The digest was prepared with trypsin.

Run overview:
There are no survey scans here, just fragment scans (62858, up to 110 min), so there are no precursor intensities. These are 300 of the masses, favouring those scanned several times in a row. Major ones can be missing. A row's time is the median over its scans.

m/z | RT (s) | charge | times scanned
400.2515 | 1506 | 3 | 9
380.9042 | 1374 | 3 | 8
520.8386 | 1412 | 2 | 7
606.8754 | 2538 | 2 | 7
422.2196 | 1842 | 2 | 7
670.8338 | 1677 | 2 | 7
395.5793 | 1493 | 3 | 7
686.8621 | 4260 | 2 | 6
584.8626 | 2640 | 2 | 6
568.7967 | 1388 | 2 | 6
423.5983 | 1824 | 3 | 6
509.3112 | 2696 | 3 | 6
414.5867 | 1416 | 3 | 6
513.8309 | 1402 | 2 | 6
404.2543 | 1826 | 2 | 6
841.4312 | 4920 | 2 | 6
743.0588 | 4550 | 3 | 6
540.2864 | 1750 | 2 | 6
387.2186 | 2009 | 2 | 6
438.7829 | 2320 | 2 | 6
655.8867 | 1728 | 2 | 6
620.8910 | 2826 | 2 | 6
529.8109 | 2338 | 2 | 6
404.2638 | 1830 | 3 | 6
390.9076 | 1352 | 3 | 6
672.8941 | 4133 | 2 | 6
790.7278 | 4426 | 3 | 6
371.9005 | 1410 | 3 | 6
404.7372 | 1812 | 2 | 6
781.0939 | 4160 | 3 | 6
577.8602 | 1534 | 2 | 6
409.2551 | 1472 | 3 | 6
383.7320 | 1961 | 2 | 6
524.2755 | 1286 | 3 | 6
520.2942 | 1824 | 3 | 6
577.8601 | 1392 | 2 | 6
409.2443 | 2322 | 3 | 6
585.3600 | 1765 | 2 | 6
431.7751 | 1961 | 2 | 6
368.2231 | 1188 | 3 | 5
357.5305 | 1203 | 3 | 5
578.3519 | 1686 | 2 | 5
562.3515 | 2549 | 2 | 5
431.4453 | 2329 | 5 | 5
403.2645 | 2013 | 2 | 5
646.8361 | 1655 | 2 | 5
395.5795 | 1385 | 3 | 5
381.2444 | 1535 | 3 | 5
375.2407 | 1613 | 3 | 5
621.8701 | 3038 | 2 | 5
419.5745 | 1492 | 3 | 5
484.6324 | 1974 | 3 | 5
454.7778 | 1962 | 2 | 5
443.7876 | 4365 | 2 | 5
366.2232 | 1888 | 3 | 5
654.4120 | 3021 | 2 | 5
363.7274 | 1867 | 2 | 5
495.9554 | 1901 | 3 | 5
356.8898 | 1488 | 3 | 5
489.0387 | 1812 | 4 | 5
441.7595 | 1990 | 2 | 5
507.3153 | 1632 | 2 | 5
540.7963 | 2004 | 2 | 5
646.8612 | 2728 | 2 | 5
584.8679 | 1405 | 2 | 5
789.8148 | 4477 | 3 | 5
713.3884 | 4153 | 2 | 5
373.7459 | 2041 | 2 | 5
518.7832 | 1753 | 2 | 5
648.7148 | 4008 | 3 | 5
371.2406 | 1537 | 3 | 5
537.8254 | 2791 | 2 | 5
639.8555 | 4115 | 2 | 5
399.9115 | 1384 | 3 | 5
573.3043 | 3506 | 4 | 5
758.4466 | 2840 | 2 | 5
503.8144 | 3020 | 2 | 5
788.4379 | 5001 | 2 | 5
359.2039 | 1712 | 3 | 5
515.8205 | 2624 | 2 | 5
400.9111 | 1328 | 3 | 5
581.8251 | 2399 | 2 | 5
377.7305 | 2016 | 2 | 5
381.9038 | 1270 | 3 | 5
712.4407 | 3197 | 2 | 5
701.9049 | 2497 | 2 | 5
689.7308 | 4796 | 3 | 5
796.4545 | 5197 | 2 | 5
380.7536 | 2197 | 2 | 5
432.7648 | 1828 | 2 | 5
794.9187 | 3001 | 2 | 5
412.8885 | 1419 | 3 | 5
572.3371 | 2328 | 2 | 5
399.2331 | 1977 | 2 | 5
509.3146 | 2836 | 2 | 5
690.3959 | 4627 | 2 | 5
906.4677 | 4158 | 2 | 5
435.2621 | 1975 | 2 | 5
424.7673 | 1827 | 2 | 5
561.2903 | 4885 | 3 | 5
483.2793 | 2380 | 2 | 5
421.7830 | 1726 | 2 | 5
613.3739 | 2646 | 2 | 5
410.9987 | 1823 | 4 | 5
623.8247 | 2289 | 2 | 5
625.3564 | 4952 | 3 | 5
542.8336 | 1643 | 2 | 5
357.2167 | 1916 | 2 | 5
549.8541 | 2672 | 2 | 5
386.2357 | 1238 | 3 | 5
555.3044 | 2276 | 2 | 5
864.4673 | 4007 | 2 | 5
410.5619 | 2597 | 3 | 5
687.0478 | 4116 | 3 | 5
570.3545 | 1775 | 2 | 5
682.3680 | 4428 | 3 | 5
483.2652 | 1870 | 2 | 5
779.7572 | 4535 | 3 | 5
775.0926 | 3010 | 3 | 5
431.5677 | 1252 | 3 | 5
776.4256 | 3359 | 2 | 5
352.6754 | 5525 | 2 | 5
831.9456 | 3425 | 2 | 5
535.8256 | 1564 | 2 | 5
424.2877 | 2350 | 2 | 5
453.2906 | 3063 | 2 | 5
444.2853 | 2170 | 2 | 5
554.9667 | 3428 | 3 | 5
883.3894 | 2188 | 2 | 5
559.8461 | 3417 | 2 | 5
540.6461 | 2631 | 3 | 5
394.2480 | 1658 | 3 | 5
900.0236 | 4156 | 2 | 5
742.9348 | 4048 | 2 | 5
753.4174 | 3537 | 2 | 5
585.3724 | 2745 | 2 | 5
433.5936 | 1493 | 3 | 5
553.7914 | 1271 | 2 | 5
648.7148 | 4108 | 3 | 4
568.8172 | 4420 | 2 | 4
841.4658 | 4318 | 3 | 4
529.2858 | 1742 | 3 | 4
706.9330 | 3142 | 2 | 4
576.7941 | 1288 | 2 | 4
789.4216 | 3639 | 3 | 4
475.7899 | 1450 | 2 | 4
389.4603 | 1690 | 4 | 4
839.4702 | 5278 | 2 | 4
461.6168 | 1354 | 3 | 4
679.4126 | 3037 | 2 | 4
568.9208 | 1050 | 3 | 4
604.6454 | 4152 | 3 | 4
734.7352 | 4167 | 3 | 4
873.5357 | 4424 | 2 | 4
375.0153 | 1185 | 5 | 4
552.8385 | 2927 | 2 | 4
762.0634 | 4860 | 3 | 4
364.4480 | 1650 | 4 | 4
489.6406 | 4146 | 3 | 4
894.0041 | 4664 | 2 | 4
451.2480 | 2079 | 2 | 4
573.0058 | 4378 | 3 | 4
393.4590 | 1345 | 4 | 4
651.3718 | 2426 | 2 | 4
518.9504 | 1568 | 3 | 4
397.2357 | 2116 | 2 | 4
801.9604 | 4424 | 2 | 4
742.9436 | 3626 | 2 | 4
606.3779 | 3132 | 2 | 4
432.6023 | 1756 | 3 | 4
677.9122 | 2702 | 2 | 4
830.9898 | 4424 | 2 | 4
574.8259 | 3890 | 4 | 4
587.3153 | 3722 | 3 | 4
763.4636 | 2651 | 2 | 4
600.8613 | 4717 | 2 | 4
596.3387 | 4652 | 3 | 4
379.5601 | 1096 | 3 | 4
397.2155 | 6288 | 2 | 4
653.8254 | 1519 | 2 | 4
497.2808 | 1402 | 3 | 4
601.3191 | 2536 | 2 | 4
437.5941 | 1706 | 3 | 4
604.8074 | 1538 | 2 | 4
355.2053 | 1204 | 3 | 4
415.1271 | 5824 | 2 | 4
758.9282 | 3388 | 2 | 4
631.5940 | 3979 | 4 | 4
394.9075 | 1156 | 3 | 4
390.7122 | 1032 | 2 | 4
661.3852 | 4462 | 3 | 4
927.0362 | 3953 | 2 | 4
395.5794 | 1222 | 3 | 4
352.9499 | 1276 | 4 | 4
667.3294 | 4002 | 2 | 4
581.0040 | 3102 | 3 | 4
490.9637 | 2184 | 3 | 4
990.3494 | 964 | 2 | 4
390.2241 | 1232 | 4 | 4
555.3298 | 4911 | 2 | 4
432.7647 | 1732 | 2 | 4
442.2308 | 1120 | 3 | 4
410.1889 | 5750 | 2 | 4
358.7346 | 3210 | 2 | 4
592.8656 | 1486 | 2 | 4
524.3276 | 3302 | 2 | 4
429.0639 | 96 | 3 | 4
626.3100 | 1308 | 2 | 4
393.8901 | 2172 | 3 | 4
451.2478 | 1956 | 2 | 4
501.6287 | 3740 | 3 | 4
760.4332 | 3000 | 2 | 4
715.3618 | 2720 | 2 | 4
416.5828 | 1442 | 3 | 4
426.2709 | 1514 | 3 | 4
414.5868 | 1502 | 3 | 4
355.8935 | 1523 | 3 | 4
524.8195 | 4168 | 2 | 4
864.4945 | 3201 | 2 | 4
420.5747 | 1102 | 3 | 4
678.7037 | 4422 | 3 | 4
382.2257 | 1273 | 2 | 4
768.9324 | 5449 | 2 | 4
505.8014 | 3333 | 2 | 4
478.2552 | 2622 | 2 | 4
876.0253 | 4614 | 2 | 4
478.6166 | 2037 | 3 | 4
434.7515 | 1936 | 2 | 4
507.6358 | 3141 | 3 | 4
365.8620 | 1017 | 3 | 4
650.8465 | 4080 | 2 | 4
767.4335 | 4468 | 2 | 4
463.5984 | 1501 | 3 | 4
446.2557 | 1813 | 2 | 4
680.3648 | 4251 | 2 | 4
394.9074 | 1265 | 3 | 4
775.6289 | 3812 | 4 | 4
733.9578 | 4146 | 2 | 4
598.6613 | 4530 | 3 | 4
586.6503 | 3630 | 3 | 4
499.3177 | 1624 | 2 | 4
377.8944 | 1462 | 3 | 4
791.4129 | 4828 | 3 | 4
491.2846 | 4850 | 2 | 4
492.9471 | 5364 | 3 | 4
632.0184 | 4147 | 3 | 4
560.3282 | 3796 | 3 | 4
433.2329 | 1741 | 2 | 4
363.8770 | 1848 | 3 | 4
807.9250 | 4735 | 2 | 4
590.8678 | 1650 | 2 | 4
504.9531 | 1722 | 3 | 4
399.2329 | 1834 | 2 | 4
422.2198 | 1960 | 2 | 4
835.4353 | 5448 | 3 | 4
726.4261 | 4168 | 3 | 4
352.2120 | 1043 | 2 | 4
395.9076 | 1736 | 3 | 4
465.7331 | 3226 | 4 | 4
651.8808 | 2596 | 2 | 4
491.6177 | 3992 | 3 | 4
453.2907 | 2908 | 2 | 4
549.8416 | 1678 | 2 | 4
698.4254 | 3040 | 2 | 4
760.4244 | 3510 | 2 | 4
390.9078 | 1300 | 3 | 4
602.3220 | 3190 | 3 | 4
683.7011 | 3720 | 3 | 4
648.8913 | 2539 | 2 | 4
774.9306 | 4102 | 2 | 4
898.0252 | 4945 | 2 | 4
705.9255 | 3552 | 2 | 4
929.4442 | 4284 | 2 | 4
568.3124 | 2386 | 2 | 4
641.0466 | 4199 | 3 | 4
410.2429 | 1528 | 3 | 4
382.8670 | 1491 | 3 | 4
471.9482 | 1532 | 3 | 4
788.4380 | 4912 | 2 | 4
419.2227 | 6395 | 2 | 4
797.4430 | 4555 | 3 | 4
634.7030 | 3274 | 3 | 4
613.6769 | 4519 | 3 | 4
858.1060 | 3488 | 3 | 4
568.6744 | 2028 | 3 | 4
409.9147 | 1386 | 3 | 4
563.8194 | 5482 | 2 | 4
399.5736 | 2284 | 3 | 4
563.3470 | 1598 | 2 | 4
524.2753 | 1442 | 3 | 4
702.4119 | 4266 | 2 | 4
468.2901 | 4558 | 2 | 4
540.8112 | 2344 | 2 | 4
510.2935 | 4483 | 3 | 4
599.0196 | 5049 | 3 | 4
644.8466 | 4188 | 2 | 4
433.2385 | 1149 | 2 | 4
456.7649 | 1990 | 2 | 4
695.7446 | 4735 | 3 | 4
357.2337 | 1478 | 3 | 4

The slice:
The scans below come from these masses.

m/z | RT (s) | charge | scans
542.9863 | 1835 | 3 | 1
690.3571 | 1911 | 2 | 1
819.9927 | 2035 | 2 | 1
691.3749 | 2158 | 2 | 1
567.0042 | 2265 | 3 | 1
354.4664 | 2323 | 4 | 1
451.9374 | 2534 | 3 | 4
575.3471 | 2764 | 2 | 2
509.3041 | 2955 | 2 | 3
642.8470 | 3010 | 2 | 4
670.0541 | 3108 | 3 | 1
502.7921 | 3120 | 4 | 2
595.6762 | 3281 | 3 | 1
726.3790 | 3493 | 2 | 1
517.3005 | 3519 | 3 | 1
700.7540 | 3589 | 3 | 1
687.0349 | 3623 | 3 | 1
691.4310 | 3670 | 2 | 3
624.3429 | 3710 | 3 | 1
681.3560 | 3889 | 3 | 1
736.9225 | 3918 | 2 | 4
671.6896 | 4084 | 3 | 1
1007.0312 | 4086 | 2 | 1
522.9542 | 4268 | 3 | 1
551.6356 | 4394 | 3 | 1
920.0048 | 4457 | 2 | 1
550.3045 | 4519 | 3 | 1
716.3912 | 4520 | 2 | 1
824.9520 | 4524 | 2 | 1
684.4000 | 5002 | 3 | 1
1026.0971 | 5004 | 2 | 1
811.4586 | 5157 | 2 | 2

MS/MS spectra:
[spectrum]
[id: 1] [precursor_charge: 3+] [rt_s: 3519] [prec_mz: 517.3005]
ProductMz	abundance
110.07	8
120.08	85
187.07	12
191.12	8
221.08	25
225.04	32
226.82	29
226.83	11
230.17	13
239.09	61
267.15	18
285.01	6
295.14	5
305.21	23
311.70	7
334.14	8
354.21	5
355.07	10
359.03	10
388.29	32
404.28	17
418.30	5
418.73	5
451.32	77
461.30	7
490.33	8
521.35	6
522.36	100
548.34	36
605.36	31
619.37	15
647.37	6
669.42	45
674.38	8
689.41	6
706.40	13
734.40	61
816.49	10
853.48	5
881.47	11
Proposed sequence: DK[+304.2071]GEFFAK[+304.2071] (0.99)
Annotated peaks: y(1)+ at 451.32, y(2)+ at 522.36, y(3)+ at 669.42, y(4)+ at 816.49, b(2)+ at 548.34, b(3)+ at 605.36, b(4)+ at 734.40, b(5)+ at 881.47, a(4)+ at 706.40, a(5)+ at 853.48, internal GE at 187.07, internal FF-CO at 267.15, internal FF at 295.14, internal GEF at 334.14, internal K[+304.2071]G at 490.33, internal K[+304.2071]GE at 619.37, immonium F at 120.08, whole tag at 305.21

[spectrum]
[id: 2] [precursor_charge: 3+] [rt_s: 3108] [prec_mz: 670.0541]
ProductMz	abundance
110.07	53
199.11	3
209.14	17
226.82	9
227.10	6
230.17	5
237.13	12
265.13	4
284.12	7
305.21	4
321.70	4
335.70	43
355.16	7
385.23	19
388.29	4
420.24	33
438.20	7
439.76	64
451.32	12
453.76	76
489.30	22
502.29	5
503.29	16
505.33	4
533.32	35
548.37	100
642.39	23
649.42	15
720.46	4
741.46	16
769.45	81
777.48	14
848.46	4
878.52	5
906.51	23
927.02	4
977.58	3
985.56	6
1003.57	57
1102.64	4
Proposed sequence: [+304.2071]-DIHVHVPEGATPK[+304.2071] (0.99)
Annotated peaks: y(1)+ at 451.32, y(2)+ at 548.37, y(3)+ at 649.42, y(4)+ at 720.46, y(5)+ at 777.48, y(7)+ at 1003.57, y(7)++ at 502.29, b(1)+ at 420.24, b(2)+ at 533.32, b(3)++ at 335.70, b(4)+ at 769.45, b(4)++ at 385.23, b(5)+ at 906.51, b(5)++ at 453.76, b(6)++ at 503.29, b(7)+ at 1102.64, y(7)-H2O+ at 985.56, a(2)+ at 505.33, a(3)+ at 642.39, a(4)+ at 741.46, a(5)+ at 878.52, internal TP at 199.11, internal HV-CO at 209.14, internal PE at 227.10, internal HV at 237.13, internal PEG at 284.12, internal PEGA at 355.16, immonium H at 110.07, whole tag at 305.21

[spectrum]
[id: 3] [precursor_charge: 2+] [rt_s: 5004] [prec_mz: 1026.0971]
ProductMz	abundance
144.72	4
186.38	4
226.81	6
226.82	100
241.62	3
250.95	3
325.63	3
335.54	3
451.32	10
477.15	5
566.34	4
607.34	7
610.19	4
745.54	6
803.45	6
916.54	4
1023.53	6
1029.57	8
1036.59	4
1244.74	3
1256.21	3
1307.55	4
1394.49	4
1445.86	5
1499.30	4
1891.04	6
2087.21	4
Proposed sequence: [+304.2071]-TSNPVIVLDEIDK[+304.2071] (0.99)
Annotated peaks: y(1)+ at 451.32, y(2)+ at 566.34, y(6)+ at 1036.59, b(3)+ at 607.34, b(5)+ at 803.45, b(6)+ at 916.54

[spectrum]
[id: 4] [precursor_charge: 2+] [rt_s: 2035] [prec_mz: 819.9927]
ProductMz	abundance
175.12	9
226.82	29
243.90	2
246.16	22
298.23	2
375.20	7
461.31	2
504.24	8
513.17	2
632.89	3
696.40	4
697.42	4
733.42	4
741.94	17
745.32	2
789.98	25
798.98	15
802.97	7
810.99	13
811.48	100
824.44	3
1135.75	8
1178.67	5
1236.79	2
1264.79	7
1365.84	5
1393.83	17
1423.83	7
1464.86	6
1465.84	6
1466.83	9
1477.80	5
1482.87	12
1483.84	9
Proposed sequence: [+304.2071]-RK[+304.2071]LEEEAR (0.98)
Annotated peaks: y(1)+ at 175.12, y(2)+ at 246.16, y(3)+ at 375.20, y(4)+ at 504.24, y(7)+ at 1178.67, b(1)+ at 461.31, b(4)+ at 1135.75, b(5)+ at 1264.79, b(5)++ at 632.89, b(6)+ at 1393.83, b(6)++ at 697.42, b(7)+ at 1464.86, a(5)+ at 1236.79, a(6)+ at 1365.84, precursor-H2O++ at 810.99, precursor-NH3++ at 811.48

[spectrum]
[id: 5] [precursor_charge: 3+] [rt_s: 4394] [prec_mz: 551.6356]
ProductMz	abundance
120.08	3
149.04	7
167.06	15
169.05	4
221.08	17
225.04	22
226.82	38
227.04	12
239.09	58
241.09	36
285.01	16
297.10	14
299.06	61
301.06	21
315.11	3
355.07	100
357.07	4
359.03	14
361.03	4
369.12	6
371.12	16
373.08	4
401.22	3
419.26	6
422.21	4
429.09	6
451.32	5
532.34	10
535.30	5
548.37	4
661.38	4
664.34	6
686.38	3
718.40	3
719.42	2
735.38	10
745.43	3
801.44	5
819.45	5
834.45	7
Proposed sequence: [+304.2071]-NIEGTVAEIGW[+3.9949]R (0.40)
Annotated peaks: y(3)+ at 422.21, y(4)+ at 535.30, y(5)+ at 664.34, y(6)+ at 735.38, y(7)+ at 834.45, b(1)+ at 419.26, b(2)+ at 532.34, b(3)+ at 661.38, b(4)+ at 718.40, b(5)+ at 819.45, b(5)-H2O+ at 801.44

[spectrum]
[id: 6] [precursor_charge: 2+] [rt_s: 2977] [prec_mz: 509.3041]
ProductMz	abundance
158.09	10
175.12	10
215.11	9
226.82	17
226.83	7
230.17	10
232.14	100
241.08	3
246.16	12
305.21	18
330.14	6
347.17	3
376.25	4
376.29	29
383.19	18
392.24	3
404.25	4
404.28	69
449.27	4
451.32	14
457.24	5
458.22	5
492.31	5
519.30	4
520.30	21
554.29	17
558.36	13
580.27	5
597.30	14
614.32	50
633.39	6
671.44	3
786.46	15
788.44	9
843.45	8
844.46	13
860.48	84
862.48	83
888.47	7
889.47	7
Proposed sequence: [+304.2071]-VPGIDGR (0.75)
Annotated peaks: y(1)+ at 175.12, y(2)+ at 232.14, y(3)+ at 347.17, y(6)+ at 614.32, b(1)+ at 404.28, b(3)+ at 558.36, b(4)+ at 671.44, b(5)+ at 786.46, y(1)-NH3+ at 158.09, y(2)-NH3+ at 215.11, y(3)-NH3+ at 330.14, y(6)-NH3+ at 597.30, a(1)+ at 376.29, internal PGID at 383.19, whole tag at 305.21

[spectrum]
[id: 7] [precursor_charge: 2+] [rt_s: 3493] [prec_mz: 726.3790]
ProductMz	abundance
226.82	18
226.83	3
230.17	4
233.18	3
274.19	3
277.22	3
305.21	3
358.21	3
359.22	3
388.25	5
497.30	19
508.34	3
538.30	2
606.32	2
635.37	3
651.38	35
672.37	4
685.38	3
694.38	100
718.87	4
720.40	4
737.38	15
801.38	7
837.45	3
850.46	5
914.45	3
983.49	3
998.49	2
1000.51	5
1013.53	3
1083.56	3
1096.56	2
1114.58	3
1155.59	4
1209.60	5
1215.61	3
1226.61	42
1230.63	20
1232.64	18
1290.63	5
Proposed sequence: [+304.2071]-M[+15.9949]YADIYTVR (0.99)
Annotated peaks: y(2)+ at 274.19, y(4)+ at 538.30, y(5)+ at 651.38, y(7)+ at 837.45, y(8)+ at 1000.51, b(4)+ at 801.38, b(5)+ at 914.45, y(3)-NH3+ at 358.21, y(8)-NH3+ at 983.49, b(4)-CH4SO+ at 737.38, b(5)-CH4SO+ at 850.46, b(6)-CH4SO+ at 1013.53, b(7)-CH4SO+ at 1114.58, precursor-CH4SO++ at 694.38, whole tag at 305.21

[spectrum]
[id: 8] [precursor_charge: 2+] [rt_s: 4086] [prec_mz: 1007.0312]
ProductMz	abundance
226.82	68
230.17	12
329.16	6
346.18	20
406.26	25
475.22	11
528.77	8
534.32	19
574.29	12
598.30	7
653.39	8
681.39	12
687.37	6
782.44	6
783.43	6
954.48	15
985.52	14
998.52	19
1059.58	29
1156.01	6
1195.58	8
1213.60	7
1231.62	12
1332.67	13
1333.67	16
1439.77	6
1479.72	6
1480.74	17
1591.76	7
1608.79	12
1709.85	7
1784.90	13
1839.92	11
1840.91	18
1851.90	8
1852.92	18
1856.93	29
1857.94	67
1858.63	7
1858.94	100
Proposed sequence: [+304.2071]-TQFTGDTASLLVENGR (0.99)
Annotated peaks: y(3)+ at 346.18, y(4)+ at 475.22, y(5)+ at 574.29, y(6)+ at 687.37, y(10)+ at 1059.58, y(12)+ at 1231.62, y(13)+ at 1332.67, y(14)+ at 1479.72, b(1)+ at 406.26, b(2)+ at 534.32, b(3)+ at 681.39, b(4)+ at 782.44, b(6)+ at 954.48, b(9)+ at 1213.60, b(11)+ at 1439.77, y(3)-NH3+ at 329.16, y(7)-NH3+ at 783.43, b(9)-H2O+ at 1195.58, a(3)+ at 653.39, precursor-NH3++ at 998.52, y(13)+ isotope at 1333.67

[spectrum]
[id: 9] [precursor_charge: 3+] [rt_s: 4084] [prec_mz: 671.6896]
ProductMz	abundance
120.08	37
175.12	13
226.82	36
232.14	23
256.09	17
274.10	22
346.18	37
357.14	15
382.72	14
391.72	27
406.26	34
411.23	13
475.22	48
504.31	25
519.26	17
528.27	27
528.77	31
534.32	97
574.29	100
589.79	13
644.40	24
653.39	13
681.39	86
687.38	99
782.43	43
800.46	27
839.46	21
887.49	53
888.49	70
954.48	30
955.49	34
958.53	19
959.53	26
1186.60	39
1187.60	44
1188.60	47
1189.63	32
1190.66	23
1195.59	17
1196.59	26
The same neutral mass as scan 8, at another charge and at about the same time. The peaks in common include that scan's b(2)+, b(3)+, b(4)+, b(6)+, y(3)+, y(4)+, y(5)+ and y(6)+.
Proposed sequence: [+304.2071]-TQFTGDTASLLVENGR (0.99)
Annotated peaks: y(1)+ at 175.12, y(2)+ at 232.14, y(3)+ at 346.18, y(4)+ at 475.22, y(5)+ at 574.29, y(6)+ at 687.38, y(7)+ at 800.46, y(8)+ at 887.49, y(9)+ at 958.53, b(1)+ at 406.26, b(2)+ at 534.32, b(3)+ at 681.39, b(4)+ at 782.43, b(5)+ at 839.46, b(6)+ at 954.48, b(9)-H2O+ at 1195.59, a(3)+ at 653.39, internal TGD-H2O at 256.09, internal TGD at 274.10, immonium F at 120.08, b(6)+ isotope at 955.49

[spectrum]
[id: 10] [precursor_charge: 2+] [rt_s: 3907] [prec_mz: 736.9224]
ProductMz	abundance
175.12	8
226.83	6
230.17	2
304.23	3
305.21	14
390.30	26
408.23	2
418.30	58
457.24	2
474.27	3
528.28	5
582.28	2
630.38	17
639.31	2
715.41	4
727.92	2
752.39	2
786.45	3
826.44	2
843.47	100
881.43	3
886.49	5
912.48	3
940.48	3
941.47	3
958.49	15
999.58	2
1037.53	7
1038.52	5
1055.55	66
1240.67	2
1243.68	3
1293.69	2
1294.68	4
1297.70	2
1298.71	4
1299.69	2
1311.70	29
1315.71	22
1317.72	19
Proposed sequence: [+304.2071]-LPN[+0.9840]GAGALGIER (0.99)
Annotated peaks: y(1)+ at 175.12, y(4)+ at 474.27, y(7)+ at 715.41, y(8)+ at 786.45, y(9)+ at 843.47, y(10)+ at 958.49, y(11)+ at 1055.55, y(11)++ at 528.28, b(1)+ at 418.30, b(3)+ at 630.38, b(7)+ at 886.49, b(8)+ at 999.58, y(4)-NH3+ at 457.24, y(9)-NH3+ at 826.44, y(10)-H2O+ at 940.48, y(10)-NH3+ at 941.47, y(11)-H2O+ at 1037.53, y(11)-NH3+ at 1038.52, a(1)+ at 390.30, precursor-H2O++ at 727.92, whole tag at 305.21

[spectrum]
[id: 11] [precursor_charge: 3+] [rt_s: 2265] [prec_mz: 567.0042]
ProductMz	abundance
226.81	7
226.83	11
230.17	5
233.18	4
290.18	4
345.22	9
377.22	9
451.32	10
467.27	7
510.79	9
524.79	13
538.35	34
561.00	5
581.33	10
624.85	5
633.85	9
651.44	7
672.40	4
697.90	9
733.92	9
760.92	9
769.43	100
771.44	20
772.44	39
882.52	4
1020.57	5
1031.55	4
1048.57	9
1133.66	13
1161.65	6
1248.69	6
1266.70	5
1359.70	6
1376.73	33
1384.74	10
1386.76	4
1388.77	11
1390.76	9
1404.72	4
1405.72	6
Proposed sequence: [+304.2071]-RVEQGSSISK[+304.2071] (0.99)
Annotated peaks: y(1)+ at 451.32, y(2)+ at 538.35, y(3)+ at 651.44, y(6)+ at 882.52, b(3)++ at 345.22, b(7)+ at 1048.57, b(7)++ at 524.79, b(8)+ at 1161.65, b(8)++ at 581.33, b(9)+ at 1248.69, b(9)++ at 624.85, b(3)-NH3+ at 672.40, a(7)+ at 1020.57, a(8)+ at 1133.66, precursor-H2O+++ at 561.00

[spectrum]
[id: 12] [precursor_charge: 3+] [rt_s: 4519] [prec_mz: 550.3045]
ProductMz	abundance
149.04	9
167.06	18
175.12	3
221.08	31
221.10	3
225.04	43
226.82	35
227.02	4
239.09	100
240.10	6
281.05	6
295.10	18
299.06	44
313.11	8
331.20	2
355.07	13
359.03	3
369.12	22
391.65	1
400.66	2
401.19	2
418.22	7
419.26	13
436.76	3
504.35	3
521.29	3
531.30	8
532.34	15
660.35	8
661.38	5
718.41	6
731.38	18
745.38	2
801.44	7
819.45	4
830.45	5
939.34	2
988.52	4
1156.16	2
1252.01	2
Proposed sequence: [+304.2071]-NIEGTVAEIGWR (0.99)
Annotated peaks: y(1)+ at 175.12, y(3)+ at 418.22, y(4)+ at 531.30, y(5)+ at 660.35, y(6)+ at 731.38, y(7)+ at 830.45, y(9)+ at 988.52, b(1)+ at 419.26, b(2)+ at 532.34, b(3)+ at 661.38, b(4)+ at 718.41, b(5)+ at 819.45, y(3)-NH3+ at 401.19, b(5)-H2O+ at 801.44, a(2)+ at 504.35

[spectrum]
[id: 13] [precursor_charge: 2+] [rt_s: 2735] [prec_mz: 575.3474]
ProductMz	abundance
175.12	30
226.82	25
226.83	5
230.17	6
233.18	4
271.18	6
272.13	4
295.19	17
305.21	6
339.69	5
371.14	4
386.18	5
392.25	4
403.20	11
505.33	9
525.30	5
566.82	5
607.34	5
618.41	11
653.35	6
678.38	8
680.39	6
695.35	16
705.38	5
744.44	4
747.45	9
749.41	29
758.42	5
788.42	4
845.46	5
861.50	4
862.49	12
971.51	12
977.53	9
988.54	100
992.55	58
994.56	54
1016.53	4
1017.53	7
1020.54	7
Proposed sequence: [+304.2071]-TNSAAILR (0.99)
Annotated peaks: y(1)+ at 175.12, y(7)+ at 744.44, b(3)+ at 607.34, b(4)+ at 678.38, b(5)+ at 749.41, b(6)+ at 862.49, y(2)-NH3+ at 271.18, whole tag at 305.21
Probably mixed in: [+304.2071]-SLLENNR (2+, m/z 575.33): y(3)+ at 403.20, b(2)+ at 505.33, b(3)+ at 618.41, b(4)+ at 747.45, y(6)+ at 758.42, b(5)+ at 861.50

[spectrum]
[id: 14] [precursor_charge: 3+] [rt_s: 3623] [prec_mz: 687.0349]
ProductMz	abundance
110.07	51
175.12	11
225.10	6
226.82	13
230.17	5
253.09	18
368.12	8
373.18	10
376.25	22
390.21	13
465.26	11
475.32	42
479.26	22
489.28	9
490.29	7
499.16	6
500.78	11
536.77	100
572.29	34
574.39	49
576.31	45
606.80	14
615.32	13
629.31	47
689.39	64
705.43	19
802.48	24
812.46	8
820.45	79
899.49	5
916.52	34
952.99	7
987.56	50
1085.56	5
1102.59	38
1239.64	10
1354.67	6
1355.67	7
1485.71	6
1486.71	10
Proposed sequence: [+304.2071]-AVVMDHDANIISVSQR (0.99)
Annotated peaks: y(1)+ at 175.12, y(3)+ at 390.21, y(4)+ at 489.28, y(5)+ at 576.31, y(6)+ at 689.39, y(7)+ at 802.48, y(8)+ at 916.52, y(9)+ at 987.56, y(10)+ at 1102.59, y(11)+ at 1239.64, y(12)+ at 1354.67, y(13)+ at 1485.71, b(1)+ at 376.25, b(2)+ at 475.32, b(3)+ at 574.39, b(4)+ at 705.43, b(5)+ at 820.45, b(6)++ at 479.26, b(7)++ at 536.77, b(8)++ at 572.29, b(9)++ at 629.31, y(3)-NH3+ at 373.18, y(8)-NH3+ at 899.49, y(10)-NH3+ at 1085.56, internal DH-CO at 225.10, internal DH at 253.09, internal DHD at 368.12, internal MDHD at 499.16, immonium H at 110.07, y(12)+ isotope at 1355.67, y(13)+ isotope at 1486.71

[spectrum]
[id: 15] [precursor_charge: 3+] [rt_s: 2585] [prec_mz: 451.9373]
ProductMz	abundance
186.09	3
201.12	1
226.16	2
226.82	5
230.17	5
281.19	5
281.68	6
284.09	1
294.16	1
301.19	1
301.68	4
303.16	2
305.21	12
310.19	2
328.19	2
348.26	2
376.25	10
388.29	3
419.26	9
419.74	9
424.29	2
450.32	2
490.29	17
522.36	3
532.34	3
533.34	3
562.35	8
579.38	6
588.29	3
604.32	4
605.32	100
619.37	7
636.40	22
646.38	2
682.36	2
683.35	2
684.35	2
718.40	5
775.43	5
Proposed sequence: [+304.2071]-ANDLGQK[+304.2071] (0.99)
Annotated peaks: y(1)++ at 226.16, y(2)+ at 579.38, y(3)+ at 636.40, b(1)+ at 376.25, b(2)+ at 490.29, b(3)+ at 605.32, b(4)+ at 718.40, b(5)+ at 775.43, y(2)-NH3+ at 562.35, y(2)-NH3++ at 281.68, y(3)-NH3+ at 619.37, y(3)-NH3++ at 310.19, b(3)-NH3+ at 588.29, a(1)+ at 348.26, internal GQ at 186.09, whole tag at 305.21

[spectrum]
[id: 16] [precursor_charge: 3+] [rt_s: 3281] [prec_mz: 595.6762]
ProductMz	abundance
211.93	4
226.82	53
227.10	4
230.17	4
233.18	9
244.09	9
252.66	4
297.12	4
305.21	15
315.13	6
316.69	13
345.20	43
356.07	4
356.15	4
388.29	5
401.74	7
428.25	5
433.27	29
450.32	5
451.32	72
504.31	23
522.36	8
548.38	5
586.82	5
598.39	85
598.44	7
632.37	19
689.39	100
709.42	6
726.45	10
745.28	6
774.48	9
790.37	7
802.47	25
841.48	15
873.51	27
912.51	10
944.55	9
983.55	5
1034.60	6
Proposed sequence: [+304.2071]-QAQGLAAN[+0.9840]QFK[+304.2071] (0.95)
Annotated peaks: y(1)+ at 451.32, y(2)+ at 598.39, y(3)+ at 726.45, y(4)+ at 841.48, y(5)+ at 912.51, y(6)+ at 983.55, b(1)+ at 433.27, b(2)+ at 504.31, b(3)+ at 632.37, b(4)+ at 689.39, b(5)+ at 802.47, b(6)+ at 873.51, b(7)+ at 944.55, y(3)-NH3+ at 709.42, a(5)+ at 774.48, internal N[+0.9840]Q at 244.09, internal AN[+0.9840]Q at 315.13, whole tag at 305.21

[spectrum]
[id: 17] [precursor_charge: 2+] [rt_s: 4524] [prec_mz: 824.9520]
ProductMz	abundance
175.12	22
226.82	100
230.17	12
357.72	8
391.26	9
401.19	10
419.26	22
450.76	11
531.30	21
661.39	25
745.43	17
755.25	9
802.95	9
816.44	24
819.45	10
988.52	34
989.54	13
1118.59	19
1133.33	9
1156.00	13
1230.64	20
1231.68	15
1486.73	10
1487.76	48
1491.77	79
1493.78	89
The same neutral mass as scan 12, at another charge and at about the same time. Recurring here: that scan's b(1)+, b(3)+, b(5)+, y(1)+, y(4)+ and y(9)+.
Proposed sequence: [+304.2071]-NIEGTVAEIGWR (0.99)
Annotated peaks: y(1)+ at 175.12, y(4)+ at 531.30, y(9)+ at 988.52, y(11)+ at 1230.64, b(1)+ at 419.26, b(3)+ at 661.39, b(5)+ at 819.45, b(7)+ at 989.54, b(8)+ at 1118.59, b(9)+ at 1231.68, y(3)-NH3+ at 401.19, a(1)+ at 391.26, precursor-NH3++ at 816.44

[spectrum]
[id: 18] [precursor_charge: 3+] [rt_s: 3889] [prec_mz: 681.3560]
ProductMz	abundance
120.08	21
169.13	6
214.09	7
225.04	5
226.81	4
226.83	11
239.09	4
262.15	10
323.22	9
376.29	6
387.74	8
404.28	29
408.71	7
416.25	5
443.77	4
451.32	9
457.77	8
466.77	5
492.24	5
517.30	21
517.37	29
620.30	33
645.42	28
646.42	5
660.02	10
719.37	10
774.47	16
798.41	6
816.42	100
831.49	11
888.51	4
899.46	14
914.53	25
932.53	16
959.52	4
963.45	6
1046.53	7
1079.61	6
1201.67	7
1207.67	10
Proposed sequence: [+304.2071]-VLQEGTFM[+15.9949]PVGATESR (0.99)
Annotated peaks: y(2)+ at 262.15, y(4)+ at 492.24, y(6)+ at 620.30, y(7)+ at 719.37, y(8)+ at 816.42, y(8)++ at 408.71, y(9)+ at 963.45, b(1)+ at 404.28, b(2)+ at 517.37, b(3)+ at 645.42, b(4)+ at 774.47, b(5)+ at 831.49, b(6)+ at 932.53, b(7)+ at 1079.61, y(8)-H2O+ at 798.41, y(9)-CH4SO+ at 899.46, y(10)-CH4SO+ at 1046.53, b(6)-H2O+ at 914.53, a(1)+ at 376.29, precursor-CH4SO+++ at 660.02, immonium F at 120.08

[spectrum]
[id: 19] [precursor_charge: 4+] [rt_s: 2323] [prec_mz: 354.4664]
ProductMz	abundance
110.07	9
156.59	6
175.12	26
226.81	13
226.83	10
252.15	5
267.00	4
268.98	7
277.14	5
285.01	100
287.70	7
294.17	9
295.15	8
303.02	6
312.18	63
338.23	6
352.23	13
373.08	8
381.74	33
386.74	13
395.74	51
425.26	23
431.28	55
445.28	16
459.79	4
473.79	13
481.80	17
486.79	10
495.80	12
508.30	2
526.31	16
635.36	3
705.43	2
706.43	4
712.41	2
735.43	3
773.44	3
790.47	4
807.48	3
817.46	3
Proposed sequence: [+304.2071]-IRESVTIHR (0.99)
Annotated peaks: y(1)+ at 175.12, y(2)+ at 312.18, y(2)++ at 156.59, y(3)+ at 425.26, y(4)+ at 526.31, y(6)+ at 712.41, b(2)++ at 287.70, b(3)++ at 352.23, b(4)+ at 790.47, b(4)++ at 395.74, b(5)++ at 445.28, b(6)++ at 495.80, y(2)-H2O+ at 294.17, y(2)-NH3+ at 295.15, y(4)-H2O+ at 508.30, b(4)-NH3+ at 773.44, b(4)-H2O++ at 386.74, b(6)-H2O++ at 486.79, immonium H at 110.07

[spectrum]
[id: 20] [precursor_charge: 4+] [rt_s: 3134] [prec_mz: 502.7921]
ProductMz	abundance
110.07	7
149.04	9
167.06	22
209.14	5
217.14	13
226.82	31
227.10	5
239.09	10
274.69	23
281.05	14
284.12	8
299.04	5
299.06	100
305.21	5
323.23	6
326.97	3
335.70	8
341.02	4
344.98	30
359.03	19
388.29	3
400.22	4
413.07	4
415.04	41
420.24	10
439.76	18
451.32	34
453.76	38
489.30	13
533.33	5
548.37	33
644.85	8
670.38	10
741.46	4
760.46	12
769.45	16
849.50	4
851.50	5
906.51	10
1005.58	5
The same neutral mass as scan 2, at another charge and at about the same time. Recurring here: that scan's b(1)+, b(2)+, b(3)++, b(4)+, b(5)+, b(5)++, y(1)+ and y(2)+.
Proposed sequence: [+304.2071]-DIHVHVPEGATPK[+304.2071] (0.98)
Annotated peaks: y(1)+ at 451.32, y(2)+ at 548.37, y(2)++ at 274.69, b(1)+ at 420.24, b(2)+ at 533.33, b(3)+ at 670.38, b(3)++ at 335.70, b(4)+ at 769.45, b(5)+ at 906.51, b(5)++ at 453.76, b(6)+ at 1005.58, b(9)++ at 644.85, y(5)-NH3+ at 760.46, a(4)+ at 741.46, internal PEG at 284.12, immonium H at 110.07, whole tag at 305.21

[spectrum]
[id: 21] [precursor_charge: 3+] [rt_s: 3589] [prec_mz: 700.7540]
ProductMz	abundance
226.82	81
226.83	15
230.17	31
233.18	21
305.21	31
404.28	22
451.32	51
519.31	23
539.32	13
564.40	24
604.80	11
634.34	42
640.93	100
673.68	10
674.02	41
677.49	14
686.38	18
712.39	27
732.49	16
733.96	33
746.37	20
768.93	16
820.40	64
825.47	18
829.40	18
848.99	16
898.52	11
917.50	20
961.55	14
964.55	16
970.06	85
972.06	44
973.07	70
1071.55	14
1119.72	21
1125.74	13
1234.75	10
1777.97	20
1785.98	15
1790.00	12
Proposed sequence: [+304.2071]-VDDAN[+0.9840]GK[+304.2071]NILK[+304.2071] (0.85); alternatively [+304.2071]-VDDAN[+0.9840]GK[+304.2071]NLLK[+304.2071] (0.10)
Annotated peaks (first sequence): y(1)+ at 451.32, y(2)+ at 564.40, y(3)+ at 677.49, y(6)++ at 640.93, y(8)++ at 733.96, y(10)++ at 848.99, b(1)+ at 404.28, b(2)+ at 519.31, b(3)+ at 634.34, b(5)+ at 820.40, b(8)++ at 712.39, b(9)++ at 768.93, b(10)++ at 825.47, whole tag at 305.21

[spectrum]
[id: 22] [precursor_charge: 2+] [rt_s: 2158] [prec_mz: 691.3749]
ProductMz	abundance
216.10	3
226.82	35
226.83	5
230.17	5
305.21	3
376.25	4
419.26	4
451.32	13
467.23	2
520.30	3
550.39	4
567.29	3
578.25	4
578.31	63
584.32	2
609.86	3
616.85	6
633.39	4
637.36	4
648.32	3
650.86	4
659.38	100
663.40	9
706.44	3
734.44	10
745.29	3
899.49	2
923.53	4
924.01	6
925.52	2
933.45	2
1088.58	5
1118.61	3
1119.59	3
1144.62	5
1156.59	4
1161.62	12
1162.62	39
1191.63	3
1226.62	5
Proposed sequence: [+304.2071]-NTLTPTQM[+15.9949]R (0.90)
Annotated peaks: y(5)+ at 648.32, b(1)+ at 419.26, b(2)+ at 520.30, b(3)+ at 633.39, b(4)+ at 734.44, y(5)-CH4SO+ at 584.32, precursor-CH4SO++ at 659.38, whole tag at 305.21

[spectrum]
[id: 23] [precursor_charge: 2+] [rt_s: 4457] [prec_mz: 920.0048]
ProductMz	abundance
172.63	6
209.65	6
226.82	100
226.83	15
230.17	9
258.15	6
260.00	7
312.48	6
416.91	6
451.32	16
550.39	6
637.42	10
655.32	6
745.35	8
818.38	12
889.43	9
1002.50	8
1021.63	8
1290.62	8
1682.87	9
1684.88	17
Proposed sequence: no reliable match

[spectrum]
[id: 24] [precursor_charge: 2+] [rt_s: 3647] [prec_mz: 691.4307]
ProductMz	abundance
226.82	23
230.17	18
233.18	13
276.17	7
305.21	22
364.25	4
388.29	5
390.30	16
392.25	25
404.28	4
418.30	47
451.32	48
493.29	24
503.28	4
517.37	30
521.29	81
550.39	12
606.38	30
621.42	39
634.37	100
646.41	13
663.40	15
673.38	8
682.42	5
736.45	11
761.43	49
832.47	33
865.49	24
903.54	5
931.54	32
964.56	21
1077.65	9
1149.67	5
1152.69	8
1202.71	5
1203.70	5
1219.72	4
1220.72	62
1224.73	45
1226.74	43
Proposed sequence: [+304.2071]-LVEDAVK[+304.2071] (0.99)
Annotated peaks: y(1)+ at 451.32, y(2)+ at 550.39, y(3)+ at 621.42, y(4)+ at 736.45, y(5)+ at 865.49, y(6)+ at 964.56, b(1)+ at 418.30, b(2)+ at 517.37, b(3)+ at 646.41, b(4)+ at 761.43, b(5)+ at 832.47, b(6)+ at 931.54, a(1)+ at 390.30, a(6)+ at 903.54, precursor-H2O++ at 682.42, whole tag at 305.21

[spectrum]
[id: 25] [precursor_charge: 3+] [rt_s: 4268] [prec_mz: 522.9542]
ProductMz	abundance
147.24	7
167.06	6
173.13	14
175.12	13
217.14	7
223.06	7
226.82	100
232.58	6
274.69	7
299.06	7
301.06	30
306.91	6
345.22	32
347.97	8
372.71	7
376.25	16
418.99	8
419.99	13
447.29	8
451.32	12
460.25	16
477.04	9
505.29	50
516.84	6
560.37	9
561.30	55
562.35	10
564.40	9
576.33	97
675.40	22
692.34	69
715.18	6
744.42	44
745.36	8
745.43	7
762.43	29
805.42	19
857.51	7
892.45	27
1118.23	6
Proposed sequence: [+304.2071]-AEAVSIMTDAVR (0.99)
Annotated peaks: y(1)+ at 175.12, y(3)+ at 345.22, y(4)+ at 460.25, y(5)+ at 561.30, y(6)+ at 692.34, y(7)+ at 805.42, y(8)+ at 892.45, b(1)+ at 376.25, b(2)+ at 505.29, b(3)+ at 576.33, b(4)+ at 675.40, b(5)+ at 762.43, b(5)-H2O+ at 744.42, b(6)-H2O+ at 857.51

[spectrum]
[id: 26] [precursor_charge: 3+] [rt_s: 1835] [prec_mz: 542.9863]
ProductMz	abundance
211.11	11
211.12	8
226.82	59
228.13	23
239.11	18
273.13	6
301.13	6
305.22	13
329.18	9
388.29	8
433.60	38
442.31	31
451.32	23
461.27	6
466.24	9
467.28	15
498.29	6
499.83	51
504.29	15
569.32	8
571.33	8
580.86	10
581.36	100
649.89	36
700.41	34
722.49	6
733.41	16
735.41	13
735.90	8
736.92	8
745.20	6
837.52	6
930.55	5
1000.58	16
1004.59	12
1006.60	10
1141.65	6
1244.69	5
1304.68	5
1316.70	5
Proposed sequence: VQTHYDK[+304.2071]K[+304.2071] (0.99)
Annotated peaks: y(1)+ at 451.32, y(2)++ at 442.31, y(3)++ at 499.83, y(4)++ at 581.36, y(5)++ at 649.89, y(5)+++ at 433.60, y(6)++ at 700.41, y(6)+++ at 467.28, b(2)+ at 228.13, b(3)+ at 329.18, b(4)+ at 466.24, b(2)-NH3+ at 211.11, internal TH-CO at 211.12, internal TH at 239.11, internal HY-CO at 273.13, internal HY at 301.13, whole tag at 305.22

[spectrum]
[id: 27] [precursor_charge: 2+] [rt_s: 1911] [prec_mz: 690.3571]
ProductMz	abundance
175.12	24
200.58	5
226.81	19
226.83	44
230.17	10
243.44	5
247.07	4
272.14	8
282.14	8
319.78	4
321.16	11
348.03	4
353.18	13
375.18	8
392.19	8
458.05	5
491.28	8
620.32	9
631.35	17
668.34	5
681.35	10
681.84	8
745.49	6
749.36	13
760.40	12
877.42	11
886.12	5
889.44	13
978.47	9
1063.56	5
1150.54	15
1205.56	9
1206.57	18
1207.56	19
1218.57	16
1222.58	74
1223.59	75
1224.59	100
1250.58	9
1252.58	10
Proposed sequence: [+304.2071]-GEEEQTLNR (0.99)
Annotated peaks: y(1)+ at 175.12, y(5)+ at 631.35, y(6)+ at 760.40, y(7)+ at 889.44, b(2)+ at 491.28, b(3)+ at 620.32, b(4)+ at 749.36, b(5)+ at 877.42, b(6)+ at 978.47, y(2)-NH3+ at 272.14, precursor-H2O++ at 681.35, precursor-NH3++ at 681.84

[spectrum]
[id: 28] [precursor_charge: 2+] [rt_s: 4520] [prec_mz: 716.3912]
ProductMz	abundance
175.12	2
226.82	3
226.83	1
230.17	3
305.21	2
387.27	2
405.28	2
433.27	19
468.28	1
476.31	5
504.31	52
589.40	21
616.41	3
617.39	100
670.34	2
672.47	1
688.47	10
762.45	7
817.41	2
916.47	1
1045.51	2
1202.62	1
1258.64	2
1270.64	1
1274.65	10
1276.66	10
Proposed sequence: [+304.2071]-YSDFVEIVR (0.90)
Annotated peaks: y(1)+ at 175.12, y(3)+ at 387.27, y(6)+ at 762.45, b(1)+ at 468.28, b(3)+ at 670.34, b(4)+ at 817.41, b(5)+ at 916.47, b(6)+ at 1045.51, whole tag at 305.21

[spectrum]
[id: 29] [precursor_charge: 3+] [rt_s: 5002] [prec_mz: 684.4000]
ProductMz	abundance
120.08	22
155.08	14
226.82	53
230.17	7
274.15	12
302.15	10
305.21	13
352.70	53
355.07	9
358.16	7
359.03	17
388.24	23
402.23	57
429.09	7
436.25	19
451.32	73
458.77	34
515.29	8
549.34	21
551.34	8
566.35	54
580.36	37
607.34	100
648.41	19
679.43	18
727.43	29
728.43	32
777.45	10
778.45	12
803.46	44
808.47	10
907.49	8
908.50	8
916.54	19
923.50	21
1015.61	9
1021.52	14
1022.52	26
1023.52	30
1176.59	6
Same neutral mass as scan 3, at another charge and at about the same time. Recurring here: scan 3's b(3)+, b(5)+, b(6)+, y(1)+ and y(2)+.
Proposed sequence: [+304.2071]-TSNPVIVLDEIDK[+304.2071] (0.99)
Annotated peaks: y(1)+ at 451.32, y(2)+ at 566.35, y(3)+ at 679.43, y(4)+ at 808.47, y(5)+ at 923.50, b(3)+ at 607.34, b(5)+ at 803.46, b(6)+ at 916.54, b(7)+ at 1015.61, internal LDE at 358.16, whole tag at 305.21
Probably mixed in: [+304.2071]-MLVEEDPGFFEK[+304.2071] (3+, m/z 683.70): b(2)+ at 549.34, y(2)+ at 580.36, b(3)+ at 648.41, y(3)+ at 727.43, b(4)+ at 777.45, b(6)+ at 1021.52

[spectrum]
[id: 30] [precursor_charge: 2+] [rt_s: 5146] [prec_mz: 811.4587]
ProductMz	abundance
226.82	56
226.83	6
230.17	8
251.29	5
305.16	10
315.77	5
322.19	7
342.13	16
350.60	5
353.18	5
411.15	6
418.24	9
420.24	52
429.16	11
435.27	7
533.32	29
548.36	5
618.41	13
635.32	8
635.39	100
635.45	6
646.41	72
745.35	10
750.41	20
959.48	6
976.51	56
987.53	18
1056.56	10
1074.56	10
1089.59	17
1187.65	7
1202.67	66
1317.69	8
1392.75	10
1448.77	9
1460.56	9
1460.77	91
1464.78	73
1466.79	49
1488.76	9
Proposed sequence: [+304.2071]-DLLPEDSILFR (0.60); alternatively [+304.2071]-DLLPEDSLLFR (0.35)
Annotated peaks (first sequence): y(2)+ at 322.19, y(3)+ at 435.27, y(4)+ at 548.36, y(5)+ at 635.39, y(6)+ at 750.41, y(8)+ at 976.51, y(9)+ at 1089.59, y(10)+ at 1202.67, b(1)+ at 420.24, b(2)+ at 533.32, b(3)+ at 646.41, b(6)+ at 987.53, b(7)+ at 1074.56, b(8)+ at 1187.65, y(2)-NH3+ at 305.16, y(3)-NH3+ at 418.24, y(8)-NH3+ at 959.48, b(7)-H2O+ at 1056.56, a(3)+ at 618.41, internal PED at 342.13, internal PEDS at 429.16

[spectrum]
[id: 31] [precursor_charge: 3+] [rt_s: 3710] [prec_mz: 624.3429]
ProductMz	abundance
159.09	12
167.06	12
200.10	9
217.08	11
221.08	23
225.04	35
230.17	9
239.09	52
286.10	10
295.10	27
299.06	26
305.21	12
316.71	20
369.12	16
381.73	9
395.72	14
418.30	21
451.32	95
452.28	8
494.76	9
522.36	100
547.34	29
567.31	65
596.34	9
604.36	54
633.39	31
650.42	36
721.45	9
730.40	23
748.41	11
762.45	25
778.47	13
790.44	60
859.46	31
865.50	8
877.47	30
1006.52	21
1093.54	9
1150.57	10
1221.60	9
Proposed sequence: [+304.2071]-LEGWSESGAQAK[+304.2071] (0.99)
Annotated peaks: y(1)+ at 451.32, y(2)+ at 522.36, y(3)+ at 650.42, y(4)+ at 721.45, y(5)+ at 778.47, y(6)+ at 865.50, b(1)+ at 418.30, b(2)+ at 547.34, b(3)+ at 604.36, b(4)+ at 790.44, b(5)+ at 877.47, b(6)+ at 1006.52, b(7)+ at 1093.54, b(8)+ at 1150.57, b(9)+ at 1221.60, y(3)-NH3+ at 633.39, b(5)-H2O+ at 859.46, a(4)+ at 762.45, internal AQ at 200.10, internal SE at 217.08, immonium W at 159.09, whole tag at 305.21

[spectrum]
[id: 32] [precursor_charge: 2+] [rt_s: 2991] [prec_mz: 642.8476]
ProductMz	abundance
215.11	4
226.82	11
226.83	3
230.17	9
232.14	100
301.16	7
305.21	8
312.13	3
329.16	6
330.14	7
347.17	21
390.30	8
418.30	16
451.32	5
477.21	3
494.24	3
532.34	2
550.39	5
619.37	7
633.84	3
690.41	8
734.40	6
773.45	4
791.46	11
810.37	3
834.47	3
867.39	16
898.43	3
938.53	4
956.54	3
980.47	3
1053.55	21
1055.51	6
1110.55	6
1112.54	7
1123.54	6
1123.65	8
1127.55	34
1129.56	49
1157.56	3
Proposed sequence: [+304.2071]-IGGSATFN[+0.9840]GR (0.99)
Annotated peaks: y(2)+ at 232.14, y(3)+ at 347.17, y(4)+ at 494.24, y(8)+ at 810.37, y(9)+ at 867.39, b(1)+ at 418.30, b(3)+ at 532.34, b(4)+ at 619.37, b(5)+ at 690.41, b(6)+ at 791.46, b(7)+ at 938.53, b(8)+ at 1053.55, y(2)-NH3+ at 215.11, y(3)-H2O+ at 329.16, y(3)-NH3+ at 330.14, y(4)-NH3+ at 477.21, b(6)-H2O+ at 773.45, a(1)+ at 390.30, precursor-H2O++ at 633.84, whole tag at 305.21

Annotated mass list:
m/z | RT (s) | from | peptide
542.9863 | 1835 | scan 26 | VQTHYDK[+304.2071]K[+304.2071]
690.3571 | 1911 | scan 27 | [+304.2071]-GEEEQTLNR
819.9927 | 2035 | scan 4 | [+304.2071]-RK[+304.2071]LEEEAR
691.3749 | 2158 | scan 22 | [+304.2071]-NTLTPTQM[+15.9949]R
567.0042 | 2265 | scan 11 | [+304.2071]-RVEQGSSISK[+304.2071]
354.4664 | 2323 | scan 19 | [+304.2071]-IRESVTIHR
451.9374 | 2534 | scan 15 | [+304.2071]-ANDLGQK[+304.2071]
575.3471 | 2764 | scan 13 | [+304.2071]-TNSAAILR
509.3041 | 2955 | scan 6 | [+304.2071]-VPGIDGR (uncertain)
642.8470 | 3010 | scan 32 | [+304.2071]-IGGSATFN[+0.9840]GR
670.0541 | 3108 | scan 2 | [+304.2071]-DIHVHVPEGATPK[+304.2071]
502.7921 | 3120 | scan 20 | [+304.2071]-DIHVHVPEGATPK[+304.2071]
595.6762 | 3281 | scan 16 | [+304.2071]-QAQGLAAN[+0.9840]QFK[+304.2071]
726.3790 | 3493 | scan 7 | [+304.2071]-M[+15.9949]YADIYTVR
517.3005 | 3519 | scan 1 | DK[+304.2071]GEFFAK[+304.2071]
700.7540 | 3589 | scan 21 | [+304.2071]-VDDAN[+0.9840]GK[+304.2071]NILK[+304.2071]
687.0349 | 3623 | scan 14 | [+304.2071]-AVVMDHDANIISVSQR
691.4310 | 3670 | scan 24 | [+304.2071]-LVEDAVK[+304.2071]
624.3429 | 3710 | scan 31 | [+304.2071]-LEGWSESGAQAK[+304.2071]
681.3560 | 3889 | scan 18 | [+304.2071]-VLQEGTFM[+15.9949]PVGATESR
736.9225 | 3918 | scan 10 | [+304.2071]-LPN[+0.9840]GAGALGIER
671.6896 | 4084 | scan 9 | [+304.2071]-TQFTGDTASLLVENGR
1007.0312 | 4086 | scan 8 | [+304.2071]-TQFTGDTASLLVENGR
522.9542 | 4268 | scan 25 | [+304.2071]-AEAVSIMTDAVR
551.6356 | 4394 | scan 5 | [+304.2071]-NIEGTVAEIGW[+3.9949]R (only a guess)
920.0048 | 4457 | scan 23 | unknown
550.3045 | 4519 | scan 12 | [+304.2071]-NIEGTVAEIGWR
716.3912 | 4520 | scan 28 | [+304.2071]-YSDFVEIVR
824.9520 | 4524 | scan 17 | [+304.2071]-NIEGTVAEIGWR
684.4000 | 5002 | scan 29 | [+304.2071]-TSNPVIVLDEIDK[+304.2071]
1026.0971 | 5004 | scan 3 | [+304.2071]-TSNPVIVLDEIDK[+304.2071]
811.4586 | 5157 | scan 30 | [+304.2071]-DLLPEDSILFR (I or L uncertain)